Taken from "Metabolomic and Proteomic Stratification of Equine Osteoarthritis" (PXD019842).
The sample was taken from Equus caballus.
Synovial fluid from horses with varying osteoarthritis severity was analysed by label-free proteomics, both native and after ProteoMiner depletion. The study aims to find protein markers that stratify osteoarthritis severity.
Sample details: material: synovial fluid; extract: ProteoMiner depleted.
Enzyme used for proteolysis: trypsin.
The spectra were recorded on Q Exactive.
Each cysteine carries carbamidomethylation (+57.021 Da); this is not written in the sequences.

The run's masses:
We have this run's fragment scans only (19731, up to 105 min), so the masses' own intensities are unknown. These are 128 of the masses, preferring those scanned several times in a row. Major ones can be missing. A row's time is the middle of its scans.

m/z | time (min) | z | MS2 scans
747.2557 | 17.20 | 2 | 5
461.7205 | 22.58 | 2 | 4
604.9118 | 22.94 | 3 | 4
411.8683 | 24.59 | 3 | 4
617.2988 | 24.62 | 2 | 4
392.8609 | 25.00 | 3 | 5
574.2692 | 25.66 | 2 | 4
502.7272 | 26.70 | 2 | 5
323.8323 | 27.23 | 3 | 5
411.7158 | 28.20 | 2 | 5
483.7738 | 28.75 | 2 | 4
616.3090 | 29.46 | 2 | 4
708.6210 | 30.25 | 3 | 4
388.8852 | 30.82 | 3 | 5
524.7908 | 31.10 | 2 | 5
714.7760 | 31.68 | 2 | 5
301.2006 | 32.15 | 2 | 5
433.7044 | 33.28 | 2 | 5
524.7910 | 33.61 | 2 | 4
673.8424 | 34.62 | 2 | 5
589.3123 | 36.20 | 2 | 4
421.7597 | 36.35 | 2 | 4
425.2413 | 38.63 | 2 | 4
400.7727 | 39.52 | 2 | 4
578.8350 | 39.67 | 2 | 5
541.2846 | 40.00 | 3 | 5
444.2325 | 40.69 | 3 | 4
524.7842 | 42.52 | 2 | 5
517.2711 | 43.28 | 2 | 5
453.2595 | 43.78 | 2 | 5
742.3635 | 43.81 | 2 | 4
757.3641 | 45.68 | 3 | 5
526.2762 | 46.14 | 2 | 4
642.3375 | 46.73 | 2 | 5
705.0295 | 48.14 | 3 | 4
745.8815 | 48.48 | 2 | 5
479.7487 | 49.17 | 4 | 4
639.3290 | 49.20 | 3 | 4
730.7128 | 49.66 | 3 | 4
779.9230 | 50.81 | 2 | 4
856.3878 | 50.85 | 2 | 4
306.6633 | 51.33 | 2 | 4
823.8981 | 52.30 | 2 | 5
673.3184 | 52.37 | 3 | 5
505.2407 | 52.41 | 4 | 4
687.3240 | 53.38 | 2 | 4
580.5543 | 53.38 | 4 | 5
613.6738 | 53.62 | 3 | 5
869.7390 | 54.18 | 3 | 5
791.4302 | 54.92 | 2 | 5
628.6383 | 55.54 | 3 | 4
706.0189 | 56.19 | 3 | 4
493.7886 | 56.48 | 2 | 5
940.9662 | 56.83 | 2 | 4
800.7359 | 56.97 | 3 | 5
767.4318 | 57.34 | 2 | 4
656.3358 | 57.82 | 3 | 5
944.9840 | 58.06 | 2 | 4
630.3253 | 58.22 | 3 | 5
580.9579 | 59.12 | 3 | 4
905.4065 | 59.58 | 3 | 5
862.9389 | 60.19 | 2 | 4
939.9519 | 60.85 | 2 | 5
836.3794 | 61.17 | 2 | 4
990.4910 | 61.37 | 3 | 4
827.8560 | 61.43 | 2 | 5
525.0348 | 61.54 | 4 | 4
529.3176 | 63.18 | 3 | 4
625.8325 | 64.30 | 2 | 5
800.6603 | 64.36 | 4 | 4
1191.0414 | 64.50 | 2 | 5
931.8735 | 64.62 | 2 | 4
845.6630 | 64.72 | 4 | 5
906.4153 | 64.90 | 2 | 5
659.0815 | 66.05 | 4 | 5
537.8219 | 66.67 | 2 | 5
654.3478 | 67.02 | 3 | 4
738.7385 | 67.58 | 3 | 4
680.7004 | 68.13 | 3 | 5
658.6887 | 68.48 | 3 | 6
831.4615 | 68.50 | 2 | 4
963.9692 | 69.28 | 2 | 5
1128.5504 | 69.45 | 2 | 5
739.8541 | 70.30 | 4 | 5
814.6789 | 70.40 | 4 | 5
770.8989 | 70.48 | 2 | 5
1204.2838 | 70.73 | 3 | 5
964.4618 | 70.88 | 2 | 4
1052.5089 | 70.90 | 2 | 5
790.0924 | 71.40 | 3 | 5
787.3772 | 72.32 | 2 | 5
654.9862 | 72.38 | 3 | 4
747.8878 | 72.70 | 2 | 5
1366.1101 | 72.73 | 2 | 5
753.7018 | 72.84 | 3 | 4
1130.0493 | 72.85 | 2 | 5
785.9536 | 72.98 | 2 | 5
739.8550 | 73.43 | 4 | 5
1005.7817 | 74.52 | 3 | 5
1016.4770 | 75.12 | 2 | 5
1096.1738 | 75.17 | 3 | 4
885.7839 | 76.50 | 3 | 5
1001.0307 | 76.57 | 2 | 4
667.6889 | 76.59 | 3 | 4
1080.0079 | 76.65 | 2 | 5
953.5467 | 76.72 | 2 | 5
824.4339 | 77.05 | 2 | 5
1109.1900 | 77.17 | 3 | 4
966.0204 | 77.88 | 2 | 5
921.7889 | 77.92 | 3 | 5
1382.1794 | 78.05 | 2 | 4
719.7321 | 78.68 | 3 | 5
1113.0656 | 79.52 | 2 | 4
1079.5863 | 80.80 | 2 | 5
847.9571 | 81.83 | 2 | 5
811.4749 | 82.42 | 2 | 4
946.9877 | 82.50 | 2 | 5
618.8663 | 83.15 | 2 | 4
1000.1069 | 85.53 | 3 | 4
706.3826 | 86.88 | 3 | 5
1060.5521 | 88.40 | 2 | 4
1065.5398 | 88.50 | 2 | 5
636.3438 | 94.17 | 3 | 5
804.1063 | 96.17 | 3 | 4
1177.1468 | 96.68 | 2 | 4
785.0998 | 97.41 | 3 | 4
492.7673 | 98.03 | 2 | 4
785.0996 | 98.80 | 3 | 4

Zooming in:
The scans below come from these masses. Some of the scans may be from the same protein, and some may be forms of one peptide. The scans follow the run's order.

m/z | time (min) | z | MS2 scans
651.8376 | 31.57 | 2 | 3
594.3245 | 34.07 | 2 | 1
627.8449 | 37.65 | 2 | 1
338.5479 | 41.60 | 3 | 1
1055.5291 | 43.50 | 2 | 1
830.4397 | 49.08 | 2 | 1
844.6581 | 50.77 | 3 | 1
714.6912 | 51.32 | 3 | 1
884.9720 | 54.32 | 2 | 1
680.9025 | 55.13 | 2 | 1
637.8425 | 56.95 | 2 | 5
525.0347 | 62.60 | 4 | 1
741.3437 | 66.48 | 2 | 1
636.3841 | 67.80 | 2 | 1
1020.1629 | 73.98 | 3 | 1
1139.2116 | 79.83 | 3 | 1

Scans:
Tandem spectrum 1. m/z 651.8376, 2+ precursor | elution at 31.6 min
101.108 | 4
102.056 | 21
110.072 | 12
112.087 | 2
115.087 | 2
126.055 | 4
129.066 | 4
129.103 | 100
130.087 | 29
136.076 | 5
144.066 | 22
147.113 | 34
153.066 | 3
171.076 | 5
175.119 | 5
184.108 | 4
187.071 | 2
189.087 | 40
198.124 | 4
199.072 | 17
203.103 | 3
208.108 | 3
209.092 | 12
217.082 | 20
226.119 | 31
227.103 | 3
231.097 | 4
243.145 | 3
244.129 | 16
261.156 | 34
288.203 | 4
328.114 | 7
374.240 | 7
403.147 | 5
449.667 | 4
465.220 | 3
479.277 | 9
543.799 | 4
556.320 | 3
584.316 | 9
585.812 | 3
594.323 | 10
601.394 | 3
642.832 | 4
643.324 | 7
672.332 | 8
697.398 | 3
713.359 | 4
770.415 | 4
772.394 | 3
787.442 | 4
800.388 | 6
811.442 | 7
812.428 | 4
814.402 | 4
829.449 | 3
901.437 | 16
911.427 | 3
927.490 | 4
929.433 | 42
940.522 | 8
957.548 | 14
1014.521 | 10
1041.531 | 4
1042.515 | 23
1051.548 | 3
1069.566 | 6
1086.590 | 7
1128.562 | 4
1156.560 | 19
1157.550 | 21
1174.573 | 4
Fragment assignments: K immonium (101.108), E immonium (102.056), R-NH3 immonium (112.087), y1-H2O (129.103), y1-NH3 (130.087), y1 (147.113), EG internal (187.071), a2 (189.087), b2-H2O (199.072), TE-CO internal (203.103), b2 (217.082), TE internal (231.097), y2-H2O (243.145), y2-NH3 (244.129), y2 (261.156), b3-H2O (328.114), y3 (374.240), b4 (403.147), b8++ (465.220), y8++ (479.277), y9++ (543.799), y10-NH3++ (585.812), y10++ (594.323), p-H2O++ (642.832), p-NH3++ (643.324), b6 (672.332), y6-NH3 (770.415), a7 (772.394), y6 (787.442), b7 (800.388), a8 (901.437), b8-H2O (911.427), b8 (929.433), y8-NH3 (940.522), y8 (957.548), a9 (1014.521), b9 (1042.515), y9-NH3 (1069.566), y9 (1086.590), a10 (1128.562), b10 (1156.560)
Peptide matches:
1) DTEGLRQELNK - 0.99
Protein: Apolipoprotein A-I (APOA1, A0A9L0RR06)

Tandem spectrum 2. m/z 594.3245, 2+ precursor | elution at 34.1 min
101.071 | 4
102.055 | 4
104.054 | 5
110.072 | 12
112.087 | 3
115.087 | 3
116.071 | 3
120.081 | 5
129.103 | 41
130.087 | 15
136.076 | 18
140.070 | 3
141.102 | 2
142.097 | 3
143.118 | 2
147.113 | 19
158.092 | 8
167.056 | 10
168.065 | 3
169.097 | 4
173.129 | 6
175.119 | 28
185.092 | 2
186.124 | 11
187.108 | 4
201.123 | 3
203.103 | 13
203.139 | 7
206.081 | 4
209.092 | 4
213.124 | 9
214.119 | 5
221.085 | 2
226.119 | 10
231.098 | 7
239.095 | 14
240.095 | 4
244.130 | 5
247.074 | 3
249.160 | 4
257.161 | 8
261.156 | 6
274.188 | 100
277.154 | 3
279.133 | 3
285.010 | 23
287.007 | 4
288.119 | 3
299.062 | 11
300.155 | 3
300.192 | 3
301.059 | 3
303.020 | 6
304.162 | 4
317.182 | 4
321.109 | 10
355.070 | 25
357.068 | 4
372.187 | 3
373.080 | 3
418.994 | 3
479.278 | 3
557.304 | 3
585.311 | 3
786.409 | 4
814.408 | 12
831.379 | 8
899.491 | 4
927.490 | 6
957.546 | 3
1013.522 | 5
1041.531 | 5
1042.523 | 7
Against scan 1, the neutral mass is about 115.03 Da lighter. Shared peaks include that scan's y1, y2, y8 and y8++. Shifted by that mass: scan 1's b4 to 288.119 (b3 here), b6 to 557.304 (b5 here), b8 to 814.408 (b7 here), b9 to 927.490 (b8 here), b10 to 1041.531 (b9 here).
Fragment assignments: Q immonium (101.071), E immonium (102.055), R-NH3 immonium (112.087), y1-H2O (129.103), y1-NH3 (130.087), y1 (147.113), a2 (203.103), b2 (231.098), y2-NH3 (244.130), y2 (261.156), b3 (288.119), y8++ (479.278), b5 (557.304), a7 (786.409), b7 (814.408), a8 (899.491), b8 (927.490), y8 (957.546), b9 (1041.531)
Peptide matches:
1) TEGLRQELNK - 0.99
Protein: Apolipoprotein A-I (APOA1, A0A9L0RR06)

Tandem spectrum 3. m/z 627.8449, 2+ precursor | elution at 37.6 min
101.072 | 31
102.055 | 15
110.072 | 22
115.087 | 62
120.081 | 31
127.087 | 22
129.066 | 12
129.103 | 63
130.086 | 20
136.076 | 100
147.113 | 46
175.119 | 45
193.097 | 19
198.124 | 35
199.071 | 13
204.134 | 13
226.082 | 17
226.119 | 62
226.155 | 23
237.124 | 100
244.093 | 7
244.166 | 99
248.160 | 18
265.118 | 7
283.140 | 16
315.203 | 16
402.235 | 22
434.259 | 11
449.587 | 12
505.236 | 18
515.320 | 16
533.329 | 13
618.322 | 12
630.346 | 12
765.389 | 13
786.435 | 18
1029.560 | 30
Fragment assignments: Q immonium (101.072), y1-H2O (129.103), y1-NH3 (130.086), y1 (147.113), a2 (198.124), b2 (226.119), y2-H2O (226.155), y2 (244.166), b3 (283.140), y3 (315.203), y4 (402.235), y5 (515.320), y6 (630.346), y8 (786.435), y11 (1029.560)
Peptide matches:
1) PQGSVGVDISAPK - 0.90
Protein: AHNAK nucleoprotein (AHNAK, A0A3Q2HJF2)

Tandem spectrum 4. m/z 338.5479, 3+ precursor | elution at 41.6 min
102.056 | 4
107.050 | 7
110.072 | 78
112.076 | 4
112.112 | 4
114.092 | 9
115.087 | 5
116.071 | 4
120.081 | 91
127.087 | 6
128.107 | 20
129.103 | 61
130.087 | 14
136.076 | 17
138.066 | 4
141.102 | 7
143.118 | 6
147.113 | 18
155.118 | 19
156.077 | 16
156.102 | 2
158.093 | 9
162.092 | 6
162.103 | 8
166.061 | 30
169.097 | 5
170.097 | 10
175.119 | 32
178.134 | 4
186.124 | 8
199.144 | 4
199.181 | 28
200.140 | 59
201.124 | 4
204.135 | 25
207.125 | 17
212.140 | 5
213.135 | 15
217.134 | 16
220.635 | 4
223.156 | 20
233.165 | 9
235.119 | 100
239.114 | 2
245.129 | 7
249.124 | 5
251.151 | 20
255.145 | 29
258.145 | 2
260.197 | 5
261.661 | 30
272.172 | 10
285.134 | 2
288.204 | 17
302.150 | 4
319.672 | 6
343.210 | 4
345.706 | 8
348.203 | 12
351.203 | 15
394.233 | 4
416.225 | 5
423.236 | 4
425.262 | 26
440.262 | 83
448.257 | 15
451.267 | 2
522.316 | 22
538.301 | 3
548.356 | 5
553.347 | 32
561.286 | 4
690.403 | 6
Fragment assignments: H immonium (110.072), y1-NH3 (158.093), y1 (175.119), a2 (199.181), y4++ (220.635), y2-NH3 (255.145), y2 (272.172), y3 (343.210), y6++ (345.706), IPH internal (348.203), y7++ (394.233), y4-NH3 (423.236), y4 (440.262), y5 (553.347), y6 (690.403)
Peptide matches:
1) IIPHLPAPR - 0.99
Protein: Neutrophil cytosolic factor 1 (NCF1, A0A9L0QYV6)

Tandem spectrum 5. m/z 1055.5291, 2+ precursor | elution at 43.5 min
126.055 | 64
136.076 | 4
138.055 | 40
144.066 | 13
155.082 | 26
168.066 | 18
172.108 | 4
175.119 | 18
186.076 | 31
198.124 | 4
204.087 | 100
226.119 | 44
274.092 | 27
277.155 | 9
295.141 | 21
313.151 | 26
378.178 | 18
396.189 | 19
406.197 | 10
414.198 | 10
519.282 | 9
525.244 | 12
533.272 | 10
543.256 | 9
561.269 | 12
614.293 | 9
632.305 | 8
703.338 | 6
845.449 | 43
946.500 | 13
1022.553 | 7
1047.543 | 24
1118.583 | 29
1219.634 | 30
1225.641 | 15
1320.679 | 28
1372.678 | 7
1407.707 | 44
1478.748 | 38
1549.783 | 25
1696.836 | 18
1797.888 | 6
Fragment assignments: b2 (155.082), y1 (175.119), a3 (198.124), b3 (226.119), b4-H2O (295.141), b4 (313.151), b5-H2O (396.189), b5 (414.198), a6 (533.272), b6-H2O (543.256), b6 (561.269), b7-H2O (614.293), b7 (632.305), b8 (703.338), y9 (845.449), y10 (946.500), y11 (1047.543), y12 (1118.583), y13 (1219.634), y14 (1320.679), y15 (1407.707), y16 (1478.748), y17 (1549.783), y19 (1797.888)
Peptide matches:
1) PGASTFAASTTATTPSGSLTGAR - 0.99
Protein: Coronin (CORO1B, F7CVF5)

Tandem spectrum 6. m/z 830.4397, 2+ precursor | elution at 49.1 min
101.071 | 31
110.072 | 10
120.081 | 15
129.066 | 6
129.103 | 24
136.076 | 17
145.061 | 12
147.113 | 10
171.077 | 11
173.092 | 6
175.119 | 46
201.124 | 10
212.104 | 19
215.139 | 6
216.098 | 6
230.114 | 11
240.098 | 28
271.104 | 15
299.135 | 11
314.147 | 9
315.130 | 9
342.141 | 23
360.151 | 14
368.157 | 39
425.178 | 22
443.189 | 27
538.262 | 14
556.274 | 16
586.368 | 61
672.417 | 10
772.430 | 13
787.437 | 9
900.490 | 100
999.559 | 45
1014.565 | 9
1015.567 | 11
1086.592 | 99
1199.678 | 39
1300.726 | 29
Fragment assignments: Q immonium (101.071), GA internal (129.066), b2 (145.061), AT internal (173.092), y1 (175.119), LS internal (201.124), GAT-H2O internal (212.104), TL internal (215.139), SGA internal (216.098), GAT internal (230.114), b4-H2O (271.104), AGAD internal (315.130), b5-H2O (342.141), b5 (360.151), b6-H2O (443.189), b7-H2O (556.274), y5 (586.368), y7 (772.430), y9 (900.490), y10 (999.559), y11 (1086.592), y12 (1199.678), y13 (1300.726)
Peptide matches:
1) SGSGATLSVAGADVQALR - 0.99
Protein: Sulfhydryl oxidase (QSOX1, A0A9L0S1K0)

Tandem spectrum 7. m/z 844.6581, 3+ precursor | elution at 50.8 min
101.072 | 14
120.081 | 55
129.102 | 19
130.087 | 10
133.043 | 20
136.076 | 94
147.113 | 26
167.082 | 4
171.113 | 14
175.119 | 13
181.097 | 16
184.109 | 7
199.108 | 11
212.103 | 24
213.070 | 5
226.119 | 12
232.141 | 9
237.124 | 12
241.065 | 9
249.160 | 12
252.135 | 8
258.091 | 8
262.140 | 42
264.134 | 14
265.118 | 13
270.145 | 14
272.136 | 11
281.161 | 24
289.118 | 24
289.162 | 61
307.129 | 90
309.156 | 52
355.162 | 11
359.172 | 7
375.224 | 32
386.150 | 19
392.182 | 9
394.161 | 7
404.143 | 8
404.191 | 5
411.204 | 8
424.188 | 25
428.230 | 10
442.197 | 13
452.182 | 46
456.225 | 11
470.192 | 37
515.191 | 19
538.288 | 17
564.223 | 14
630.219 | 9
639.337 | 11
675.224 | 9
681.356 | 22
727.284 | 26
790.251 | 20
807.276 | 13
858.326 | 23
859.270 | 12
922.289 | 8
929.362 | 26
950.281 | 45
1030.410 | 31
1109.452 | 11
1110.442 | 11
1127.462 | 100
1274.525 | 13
Fragment assignments: Q immonium (101.072), F immonium (120.081), a1 (133.043), Y immonium (136.076), PT-CO internal (171.113), y1 (175.119), PT-H2O internal (181.097), PN-CO internal (184.109), PT internal (199.108), PN internal (212.103), PQ internal (226.119), PTA-H2O internal (252.135), b2 (258.091), PTA internal (270.145), y2-NH3 (272.136), y2 (289.162), PPN internal (309.156), PQE internal (355.162), PNF internal (359.172), b3 (386.150), y3 (404.191), PPNF internal (456.225), b4 (515.191), y4 (564.223), PQECD internal (630.219), b5 (675.224), y5 (727.284), b6 (790.251), y6 (858.326), a7 (922.289), y7 (929.362), b7 (950.281), y8 (1030.410), y9-H2O (1109.452), y9-NH3 (1110.442), y9 (1127.462), y10 (1274.525)
Peptide matches:
1) CPQECDCPPNFPTAMYCDNR - 0.99
Protein: Fibromodulin (FMOD, A2Q126)

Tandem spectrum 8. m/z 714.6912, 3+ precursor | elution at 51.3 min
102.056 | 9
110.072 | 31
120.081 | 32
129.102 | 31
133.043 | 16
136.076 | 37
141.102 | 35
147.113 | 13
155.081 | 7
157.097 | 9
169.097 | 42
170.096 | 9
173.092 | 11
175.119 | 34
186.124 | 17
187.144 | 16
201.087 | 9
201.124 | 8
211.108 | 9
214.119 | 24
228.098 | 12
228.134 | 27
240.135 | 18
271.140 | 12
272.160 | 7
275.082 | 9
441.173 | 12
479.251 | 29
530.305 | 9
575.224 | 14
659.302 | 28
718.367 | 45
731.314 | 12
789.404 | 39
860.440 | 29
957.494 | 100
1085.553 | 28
Fragment assignments: VG-CO internal (129.102), C(cam) immonium (133.043), AP-CO internal (141.102), VG internal (157.097), AP internal (169.097), y1 (175.119), NV-CO internal (186.124), NV internal (214.119), IN internal (228.134), APA internal (240.135), NVG internal (271.140), NC internal (275.082), y10++ (479.251), y5 (530.305), b5 (575.224), y7 (718.367), b7 (731.314), y8 (789.404), y9 (860.440), y10 (957.494), y12 (1085.553)
Peptide matches:
1) SNCNVGVINVGAPAAGMNAAVR - 0.90
Protein: ATP-dependent 6-phosphofructokinase (PFKP, A0A3Q2H4G7)

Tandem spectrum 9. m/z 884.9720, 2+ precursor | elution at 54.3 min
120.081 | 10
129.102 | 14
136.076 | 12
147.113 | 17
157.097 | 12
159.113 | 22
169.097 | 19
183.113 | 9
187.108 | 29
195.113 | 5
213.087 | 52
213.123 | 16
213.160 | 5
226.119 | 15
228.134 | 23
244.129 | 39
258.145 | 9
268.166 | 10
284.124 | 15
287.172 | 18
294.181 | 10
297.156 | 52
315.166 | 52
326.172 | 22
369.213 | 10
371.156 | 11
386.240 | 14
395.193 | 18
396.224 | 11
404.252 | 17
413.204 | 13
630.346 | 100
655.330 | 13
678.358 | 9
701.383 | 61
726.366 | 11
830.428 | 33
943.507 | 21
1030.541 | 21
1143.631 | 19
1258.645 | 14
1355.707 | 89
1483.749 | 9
Fragment assignments: y1-H2O (129.102), y1 (147.113), VG internal (157.097), a2 (159.113), b2-H2O (169.097), b2 (187.108), PD internal (213.087), GAP internal (226.119), VGA internal (228.134), SVG internal (244.129), GSI internal (258.145), b3-H2O (268.166), APD internal (284.124), SVGA internal (315.166), PDL internal (326.172), PEGS internal (371.156), y4-H2O (386.240), b5-H2O (396.224), y4 (404.252), PDLS internal (413.204), y6 (630.346), PDLSLE internal (655.330), y13++ (678.358), y7 (701.383), y8 (830.428), y9 (943.507), y10 (1030.541), y11 (1143.631), y12 (1258.645), y13 (1355.707)
Peptide matches:
1) VSVGAPDLSLEAPEGSIK - 0.99
Protein: AHNAK nucleoprotein (AHNAK, A0A3Q2HJF2)

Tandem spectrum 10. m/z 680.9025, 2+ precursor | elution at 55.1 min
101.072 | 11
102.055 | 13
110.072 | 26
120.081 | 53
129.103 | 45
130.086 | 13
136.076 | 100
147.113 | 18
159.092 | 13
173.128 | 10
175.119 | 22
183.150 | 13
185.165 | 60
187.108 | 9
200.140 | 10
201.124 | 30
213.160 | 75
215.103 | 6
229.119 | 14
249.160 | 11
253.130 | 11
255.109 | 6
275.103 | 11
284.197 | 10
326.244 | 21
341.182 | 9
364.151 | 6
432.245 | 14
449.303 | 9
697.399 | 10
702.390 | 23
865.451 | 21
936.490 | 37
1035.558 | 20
Fragment assignments: Q immonium (101.072), Y immonium (136.076), y1 (175.119), a2 (185.165), b2 (213.160), LVA internal (284.197), b3 (326.244), y7 (702.390), y8 (865.451), y9 (936.490), y10 (1035.558)
Peptide matches:
1) IVLVAYGALGTQR - 0.99
Protein: Aldo-keto reductase family 1 member C23-like protein (PGFS, Q6W8P9)

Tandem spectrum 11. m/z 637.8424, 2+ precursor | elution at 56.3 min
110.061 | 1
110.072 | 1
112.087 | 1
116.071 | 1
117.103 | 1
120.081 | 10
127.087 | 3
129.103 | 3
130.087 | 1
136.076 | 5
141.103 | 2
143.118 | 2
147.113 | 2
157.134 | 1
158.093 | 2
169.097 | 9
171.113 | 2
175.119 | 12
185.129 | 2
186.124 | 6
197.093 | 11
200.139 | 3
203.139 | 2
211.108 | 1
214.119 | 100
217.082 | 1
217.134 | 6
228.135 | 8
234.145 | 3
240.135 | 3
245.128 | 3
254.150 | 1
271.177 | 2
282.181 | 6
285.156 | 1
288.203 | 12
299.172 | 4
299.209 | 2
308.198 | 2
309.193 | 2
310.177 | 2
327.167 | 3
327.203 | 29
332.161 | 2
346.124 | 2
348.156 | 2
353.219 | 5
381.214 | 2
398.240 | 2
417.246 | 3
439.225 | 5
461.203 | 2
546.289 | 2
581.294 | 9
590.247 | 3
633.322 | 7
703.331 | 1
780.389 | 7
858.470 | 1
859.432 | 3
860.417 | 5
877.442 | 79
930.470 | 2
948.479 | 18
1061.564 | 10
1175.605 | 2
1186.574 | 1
Fragment assignments: R-NH3 immonium (112.087), F immonium (120.081), AP-CO internal (141.103), LA-CO internal (157.134), y1-NH3 (158.093), AP internal (169.097), y1 (175.119), LA internal (185.129), a2 (186.124), b2-NH3 (197.093), NL-CO internal (200.139), b2 (214.119), SE internal (217.082), PF-CO internal (217.134), NL internal (228.135), PF internal (245.128), y2-NH3 (271.177), LAP internal (282.181), y2 (288.203), NLA internal (299.172), a3 (299.209), b3-H2O (309.193), b3-NH3 (310.177), b3 (327.203), PFS internal (332.161), SEE internal (346.124), b4-NH3 (381.214), b4 (398.240), y3 (417.246), y7++ (439.225), PFSE internal (461.203), y4 (546.289), PFSEE internal (590.247), y5 (633.322), PFSEEL internal (703.331), y6 (780.389), y7-H2O (859.432), y7-NH3 (860.417), y7 (877.442), y8-H2O (930.470), y8 (948.479), y9 (1061.564), y10 (1175.605)
Peptide matches:
1) VNLAPFSEELR - 0.99
Protein: Apolipoprotein A-I (APOA1, A0A9L0RR06)

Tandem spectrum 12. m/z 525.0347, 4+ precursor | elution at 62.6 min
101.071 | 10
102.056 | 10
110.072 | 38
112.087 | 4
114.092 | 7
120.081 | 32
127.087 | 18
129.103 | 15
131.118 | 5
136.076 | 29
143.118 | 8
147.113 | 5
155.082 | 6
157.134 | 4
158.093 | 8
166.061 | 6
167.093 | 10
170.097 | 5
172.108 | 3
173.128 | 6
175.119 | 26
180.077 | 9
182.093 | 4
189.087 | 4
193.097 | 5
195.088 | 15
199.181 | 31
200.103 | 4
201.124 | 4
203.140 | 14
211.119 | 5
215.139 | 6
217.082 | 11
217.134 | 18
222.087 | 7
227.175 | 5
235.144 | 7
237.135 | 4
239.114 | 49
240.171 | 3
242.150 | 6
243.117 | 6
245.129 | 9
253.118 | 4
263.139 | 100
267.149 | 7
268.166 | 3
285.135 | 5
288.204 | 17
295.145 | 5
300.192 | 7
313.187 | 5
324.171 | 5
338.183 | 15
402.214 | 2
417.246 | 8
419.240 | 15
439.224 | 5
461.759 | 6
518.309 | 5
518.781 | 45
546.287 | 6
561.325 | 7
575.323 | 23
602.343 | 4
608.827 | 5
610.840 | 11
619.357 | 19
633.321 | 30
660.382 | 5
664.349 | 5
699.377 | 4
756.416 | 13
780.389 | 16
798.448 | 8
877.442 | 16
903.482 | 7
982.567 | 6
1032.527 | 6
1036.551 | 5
Relative to scan 11, this peptide measures about 822.44 Da heavier. The peaks in common include scan 11's y1, y2, y3, y4, y5, y6, y7 and y7++. Shifted by that mass: that scan's b2 to 1036.551 (b9 here).
Fragment assignments: E immonium (102.056), H immonium (110.072), R-NH3 immonium (112.087), F immonium (120.081), y1-NH3 (158.093), y1 (175.119), a2 (211.119), b2 (239.114), y2 (288.204), b3 (338.183), y3 (417.246), y7++ (439.224), b8++ (461.759), b9++ (518.781), y4 (546.287), b10++ (575.323), b11++ (610.840), y5 (633.321), y6 (780.389), y7 (877.442), b9 (1036.551)
Peptide matches:
1) THVESLRVNLAPFSEELR - 0.99
Protein: Apolipoprotein A-I (APOA1, A0A9L0RR06)
Likely co-fragmented peptide: ILQALEFHTVPFR [z=3] - b2 (227.175), y3 (419.240), y4 (518.309), y5 (619.357), y6 (756.416), y7 (903.482), y8 (1032.527)

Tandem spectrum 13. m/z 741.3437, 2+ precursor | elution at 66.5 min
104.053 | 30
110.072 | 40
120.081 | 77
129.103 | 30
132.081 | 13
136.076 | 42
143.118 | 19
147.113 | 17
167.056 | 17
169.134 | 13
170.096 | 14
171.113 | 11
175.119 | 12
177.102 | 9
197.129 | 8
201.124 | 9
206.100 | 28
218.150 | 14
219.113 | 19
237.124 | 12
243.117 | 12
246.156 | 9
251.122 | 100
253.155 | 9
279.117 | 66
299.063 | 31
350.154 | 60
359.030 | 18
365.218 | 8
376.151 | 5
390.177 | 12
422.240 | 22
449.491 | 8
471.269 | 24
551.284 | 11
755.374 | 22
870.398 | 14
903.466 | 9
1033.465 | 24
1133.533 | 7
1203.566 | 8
Fragment assignments: M immonium (104.053), F immonium (120.081), y1-H2O (129.103), Y immonium (136.076), AV-CO internal (143.118), y1 (147.113), AV internal (171.113), y2-NH3 (201.124), y2 (218.150), FA internal (219.113), a2 (251.122), b2 (279.117), b3 (350.154), y3 (365.218), y4 (422.240), y5 (551.284), y7 (755.374), y8 (870.398), y9 (1033.465), y11 (1203.566)
Peptide matches:
1) MFAVYDGFEGFAK - 0.99
Protein: ATP-dependent 6-phosphofructokinase (PFKP, A0A3Q2H4G7)

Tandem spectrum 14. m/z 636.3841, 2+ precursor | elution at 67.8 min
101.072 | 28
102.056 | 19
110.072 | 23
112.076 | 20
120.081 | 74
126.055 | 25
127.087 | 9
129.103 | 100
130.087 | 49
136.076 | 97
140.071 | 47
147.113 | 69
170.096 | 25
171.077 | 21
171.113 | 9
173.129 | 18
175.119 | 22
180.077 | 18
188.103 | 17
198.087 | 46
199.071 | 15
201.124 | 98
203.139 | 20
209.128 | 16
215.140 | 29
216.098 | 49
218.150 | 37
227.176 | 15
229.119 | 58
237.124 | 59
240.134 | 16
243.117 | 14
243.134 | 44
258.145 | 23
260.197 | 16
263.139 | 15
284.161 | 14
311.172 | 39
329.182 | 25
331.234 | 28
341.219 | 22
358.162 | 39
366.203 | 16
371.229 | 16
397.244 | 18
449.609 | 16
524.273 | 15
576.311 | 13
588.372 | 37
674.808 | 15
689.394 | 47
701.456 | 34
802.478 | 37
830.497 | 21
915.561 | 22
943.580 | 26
Fragment assignments: a1 (101.072), E immonium (102.056), y1-H2O (129.103), y1-NH3 (130.087), y1 (147.113), a2 (188.103), b2-H2O (198.087), b2-NH3 (199.071), y2-NH3 (201.124), b2 (216.098), y2 (218.150), LGS-H2O internal (240.134), LGS internal (258.145), b3-H2O (311.172), b3 (329.182), y3 (331.234), LGSL internal (371.229), y6 (588.372), y7 (701.456), y8 (830.497), y9 (943.580)
Peptide matches:
1) QSILELGSLLAK - 0.99
Protein: 26S proteasome non-ATPase regulatory subunit 11 (PSMD11, F7C5G3)

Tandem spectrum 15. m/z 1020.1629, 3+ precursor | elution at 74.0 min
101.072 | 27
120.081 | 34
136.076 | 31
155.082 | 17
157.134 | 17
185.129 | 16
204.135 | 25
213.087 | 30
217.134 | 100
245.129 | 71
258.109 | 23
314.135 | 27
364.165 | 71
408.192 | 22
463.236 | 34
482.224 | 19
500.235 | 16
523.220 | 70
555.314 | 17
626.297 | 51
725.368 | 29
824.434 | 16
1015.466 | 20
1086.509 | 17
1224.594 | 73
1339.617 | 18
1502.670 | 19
Fragment assignments: Q immonium (101.072), F immonium (120.081), Y immonium (136.076), a2 (157.134), b2 (185.129), y2 (204.135), DP internal (213.087), PF-CO internal (217.134), PF internal (245.129), QE internal (258.109), PDT internal (314.135), y3 (364.165), PFY internal (408.192), y4 (463.236), PDTSV internal (500.235), PFYD internal (523.220), b5 (555.314), y5 (626.297), y6 (725.368), y7 (824.434), b10 (1015.466), b11 (1086.509), y11 (1224.594), y12 (1339.617), y13 (1502.670)
Peptide matches:
1) ALQELDSSNGALLPFYDPDTSVVYVCGK - 0.90
Protein: Coronin (CORO1B, F7CVF5)

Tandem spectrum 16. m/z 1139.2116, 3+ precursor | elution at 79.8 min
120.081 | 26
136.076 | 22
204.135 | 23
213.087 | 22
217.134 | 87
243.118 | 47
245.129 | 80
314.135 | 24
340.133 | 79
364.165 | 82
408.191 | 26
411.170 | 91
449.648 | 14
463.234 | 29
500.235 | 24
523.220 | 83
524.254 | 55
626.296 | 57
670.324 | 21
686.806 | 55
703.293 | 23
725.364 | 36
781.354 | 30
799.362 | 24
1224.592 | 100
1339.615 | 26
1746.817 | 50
Compared with scan 15, this peptide measures about 357.15 Da heavier. The peaks in common include that scan's y2, y3, y4, y5, y6, y11 and y12.
Fragment assignments: F immonium (120.081), Y immonium (136.076), y2 (204.135), DP internal (213.087), PF-CO internal (217.134), PF internal (245.129), PDT internal (314.135), b3-H2O (340.133), y3 (364.165), PFY internal (408.191), b4-H2O (411.170), y4 (463.234), PDTSV internal (500.235), PFYD internal (523.220), b5-H2O (524.254), y5 (626.296), b6 (670.324), y6 (725.364), b7-H2O (781.354), b7 (799.362), y11 (1224.592), y12 (1339.615), y15 (1746.817)
Peptide matches:
1) EPMALQELDSSNGALLPFYDPDTSVVYVCGK - 0.90
Protein: Coronin (CORO1B, F7CVF5)

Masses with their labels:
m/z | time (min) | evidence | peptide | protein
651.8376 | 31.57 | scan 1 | DTEGLRQELNK | APOA1
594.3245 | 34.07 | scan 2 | TEGLRQELNK | APOA1
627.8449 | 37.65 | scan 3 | PQGSVGVDISAPK | AHNAK
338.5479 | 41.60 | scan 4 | IIPHLPAPR | NCF1
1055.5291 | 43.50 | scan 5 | PGASTFAASTTATTPSGSLTGAR | CORO1B
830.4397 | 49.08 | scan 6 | SGSGATLSVAGADVQALR | QSOX1
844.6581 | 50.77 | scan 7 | CPQECDCPPNFPTAMYCDNR | FMOD
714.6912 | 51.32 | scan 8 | SNCNVGVINVGAPAAGMNAAVR | PFKP
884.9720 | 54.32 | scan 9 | VSVGAPDLSLEAPEGSIK | AHNAK
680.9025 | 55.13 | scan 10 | IVLVAYGALGTQR | PGFS
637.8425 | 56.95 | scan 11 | VNLAPFSEELR | APOA1
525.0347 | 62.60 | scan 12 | THVESLRVNLAPFSEELR | APOA1
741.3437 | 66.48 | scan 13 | MFAVYDGFEGFAK | PFKP
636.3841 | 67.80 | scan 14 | QSILELGSLLAK | PSMD11
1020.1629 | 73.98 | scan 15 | ALQELDSSNGALLPFYDPDTSVVYVCGK | CORO1B
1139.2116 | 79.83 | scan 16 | EPMALQELDSSNGALLPFYDPDTSVVYVCGK | CORO1B

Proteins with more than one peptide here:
- Scans 1, 2, 11 and 12: 4 peptides of Apolipoprotein A-I (APOA1, A0A9L0RR06). These scans cover residues 101-111 and 162-179 of its 251 residues.
- Scans 3 and 9: 2 peptides of AHNAK nucleoprotein (AHNAK, A0A3Q2HJF2). These scans cover residues 391-403 and 5374-5391 of its 5885 residues.
- Scans 5, 15 and 16: 3 peptides of Coronin (CORO1B, F7CVF5). These scans cover residues 236-266 and 405-427 of its 468 residues.
- Scans 8 and 13: 2 peptides of ATP-dependent 6-phosphofructokinase (PFKP, A0A3Q2H4G7). These scans cover residues 410-431 and 444-456 of its 842 residues.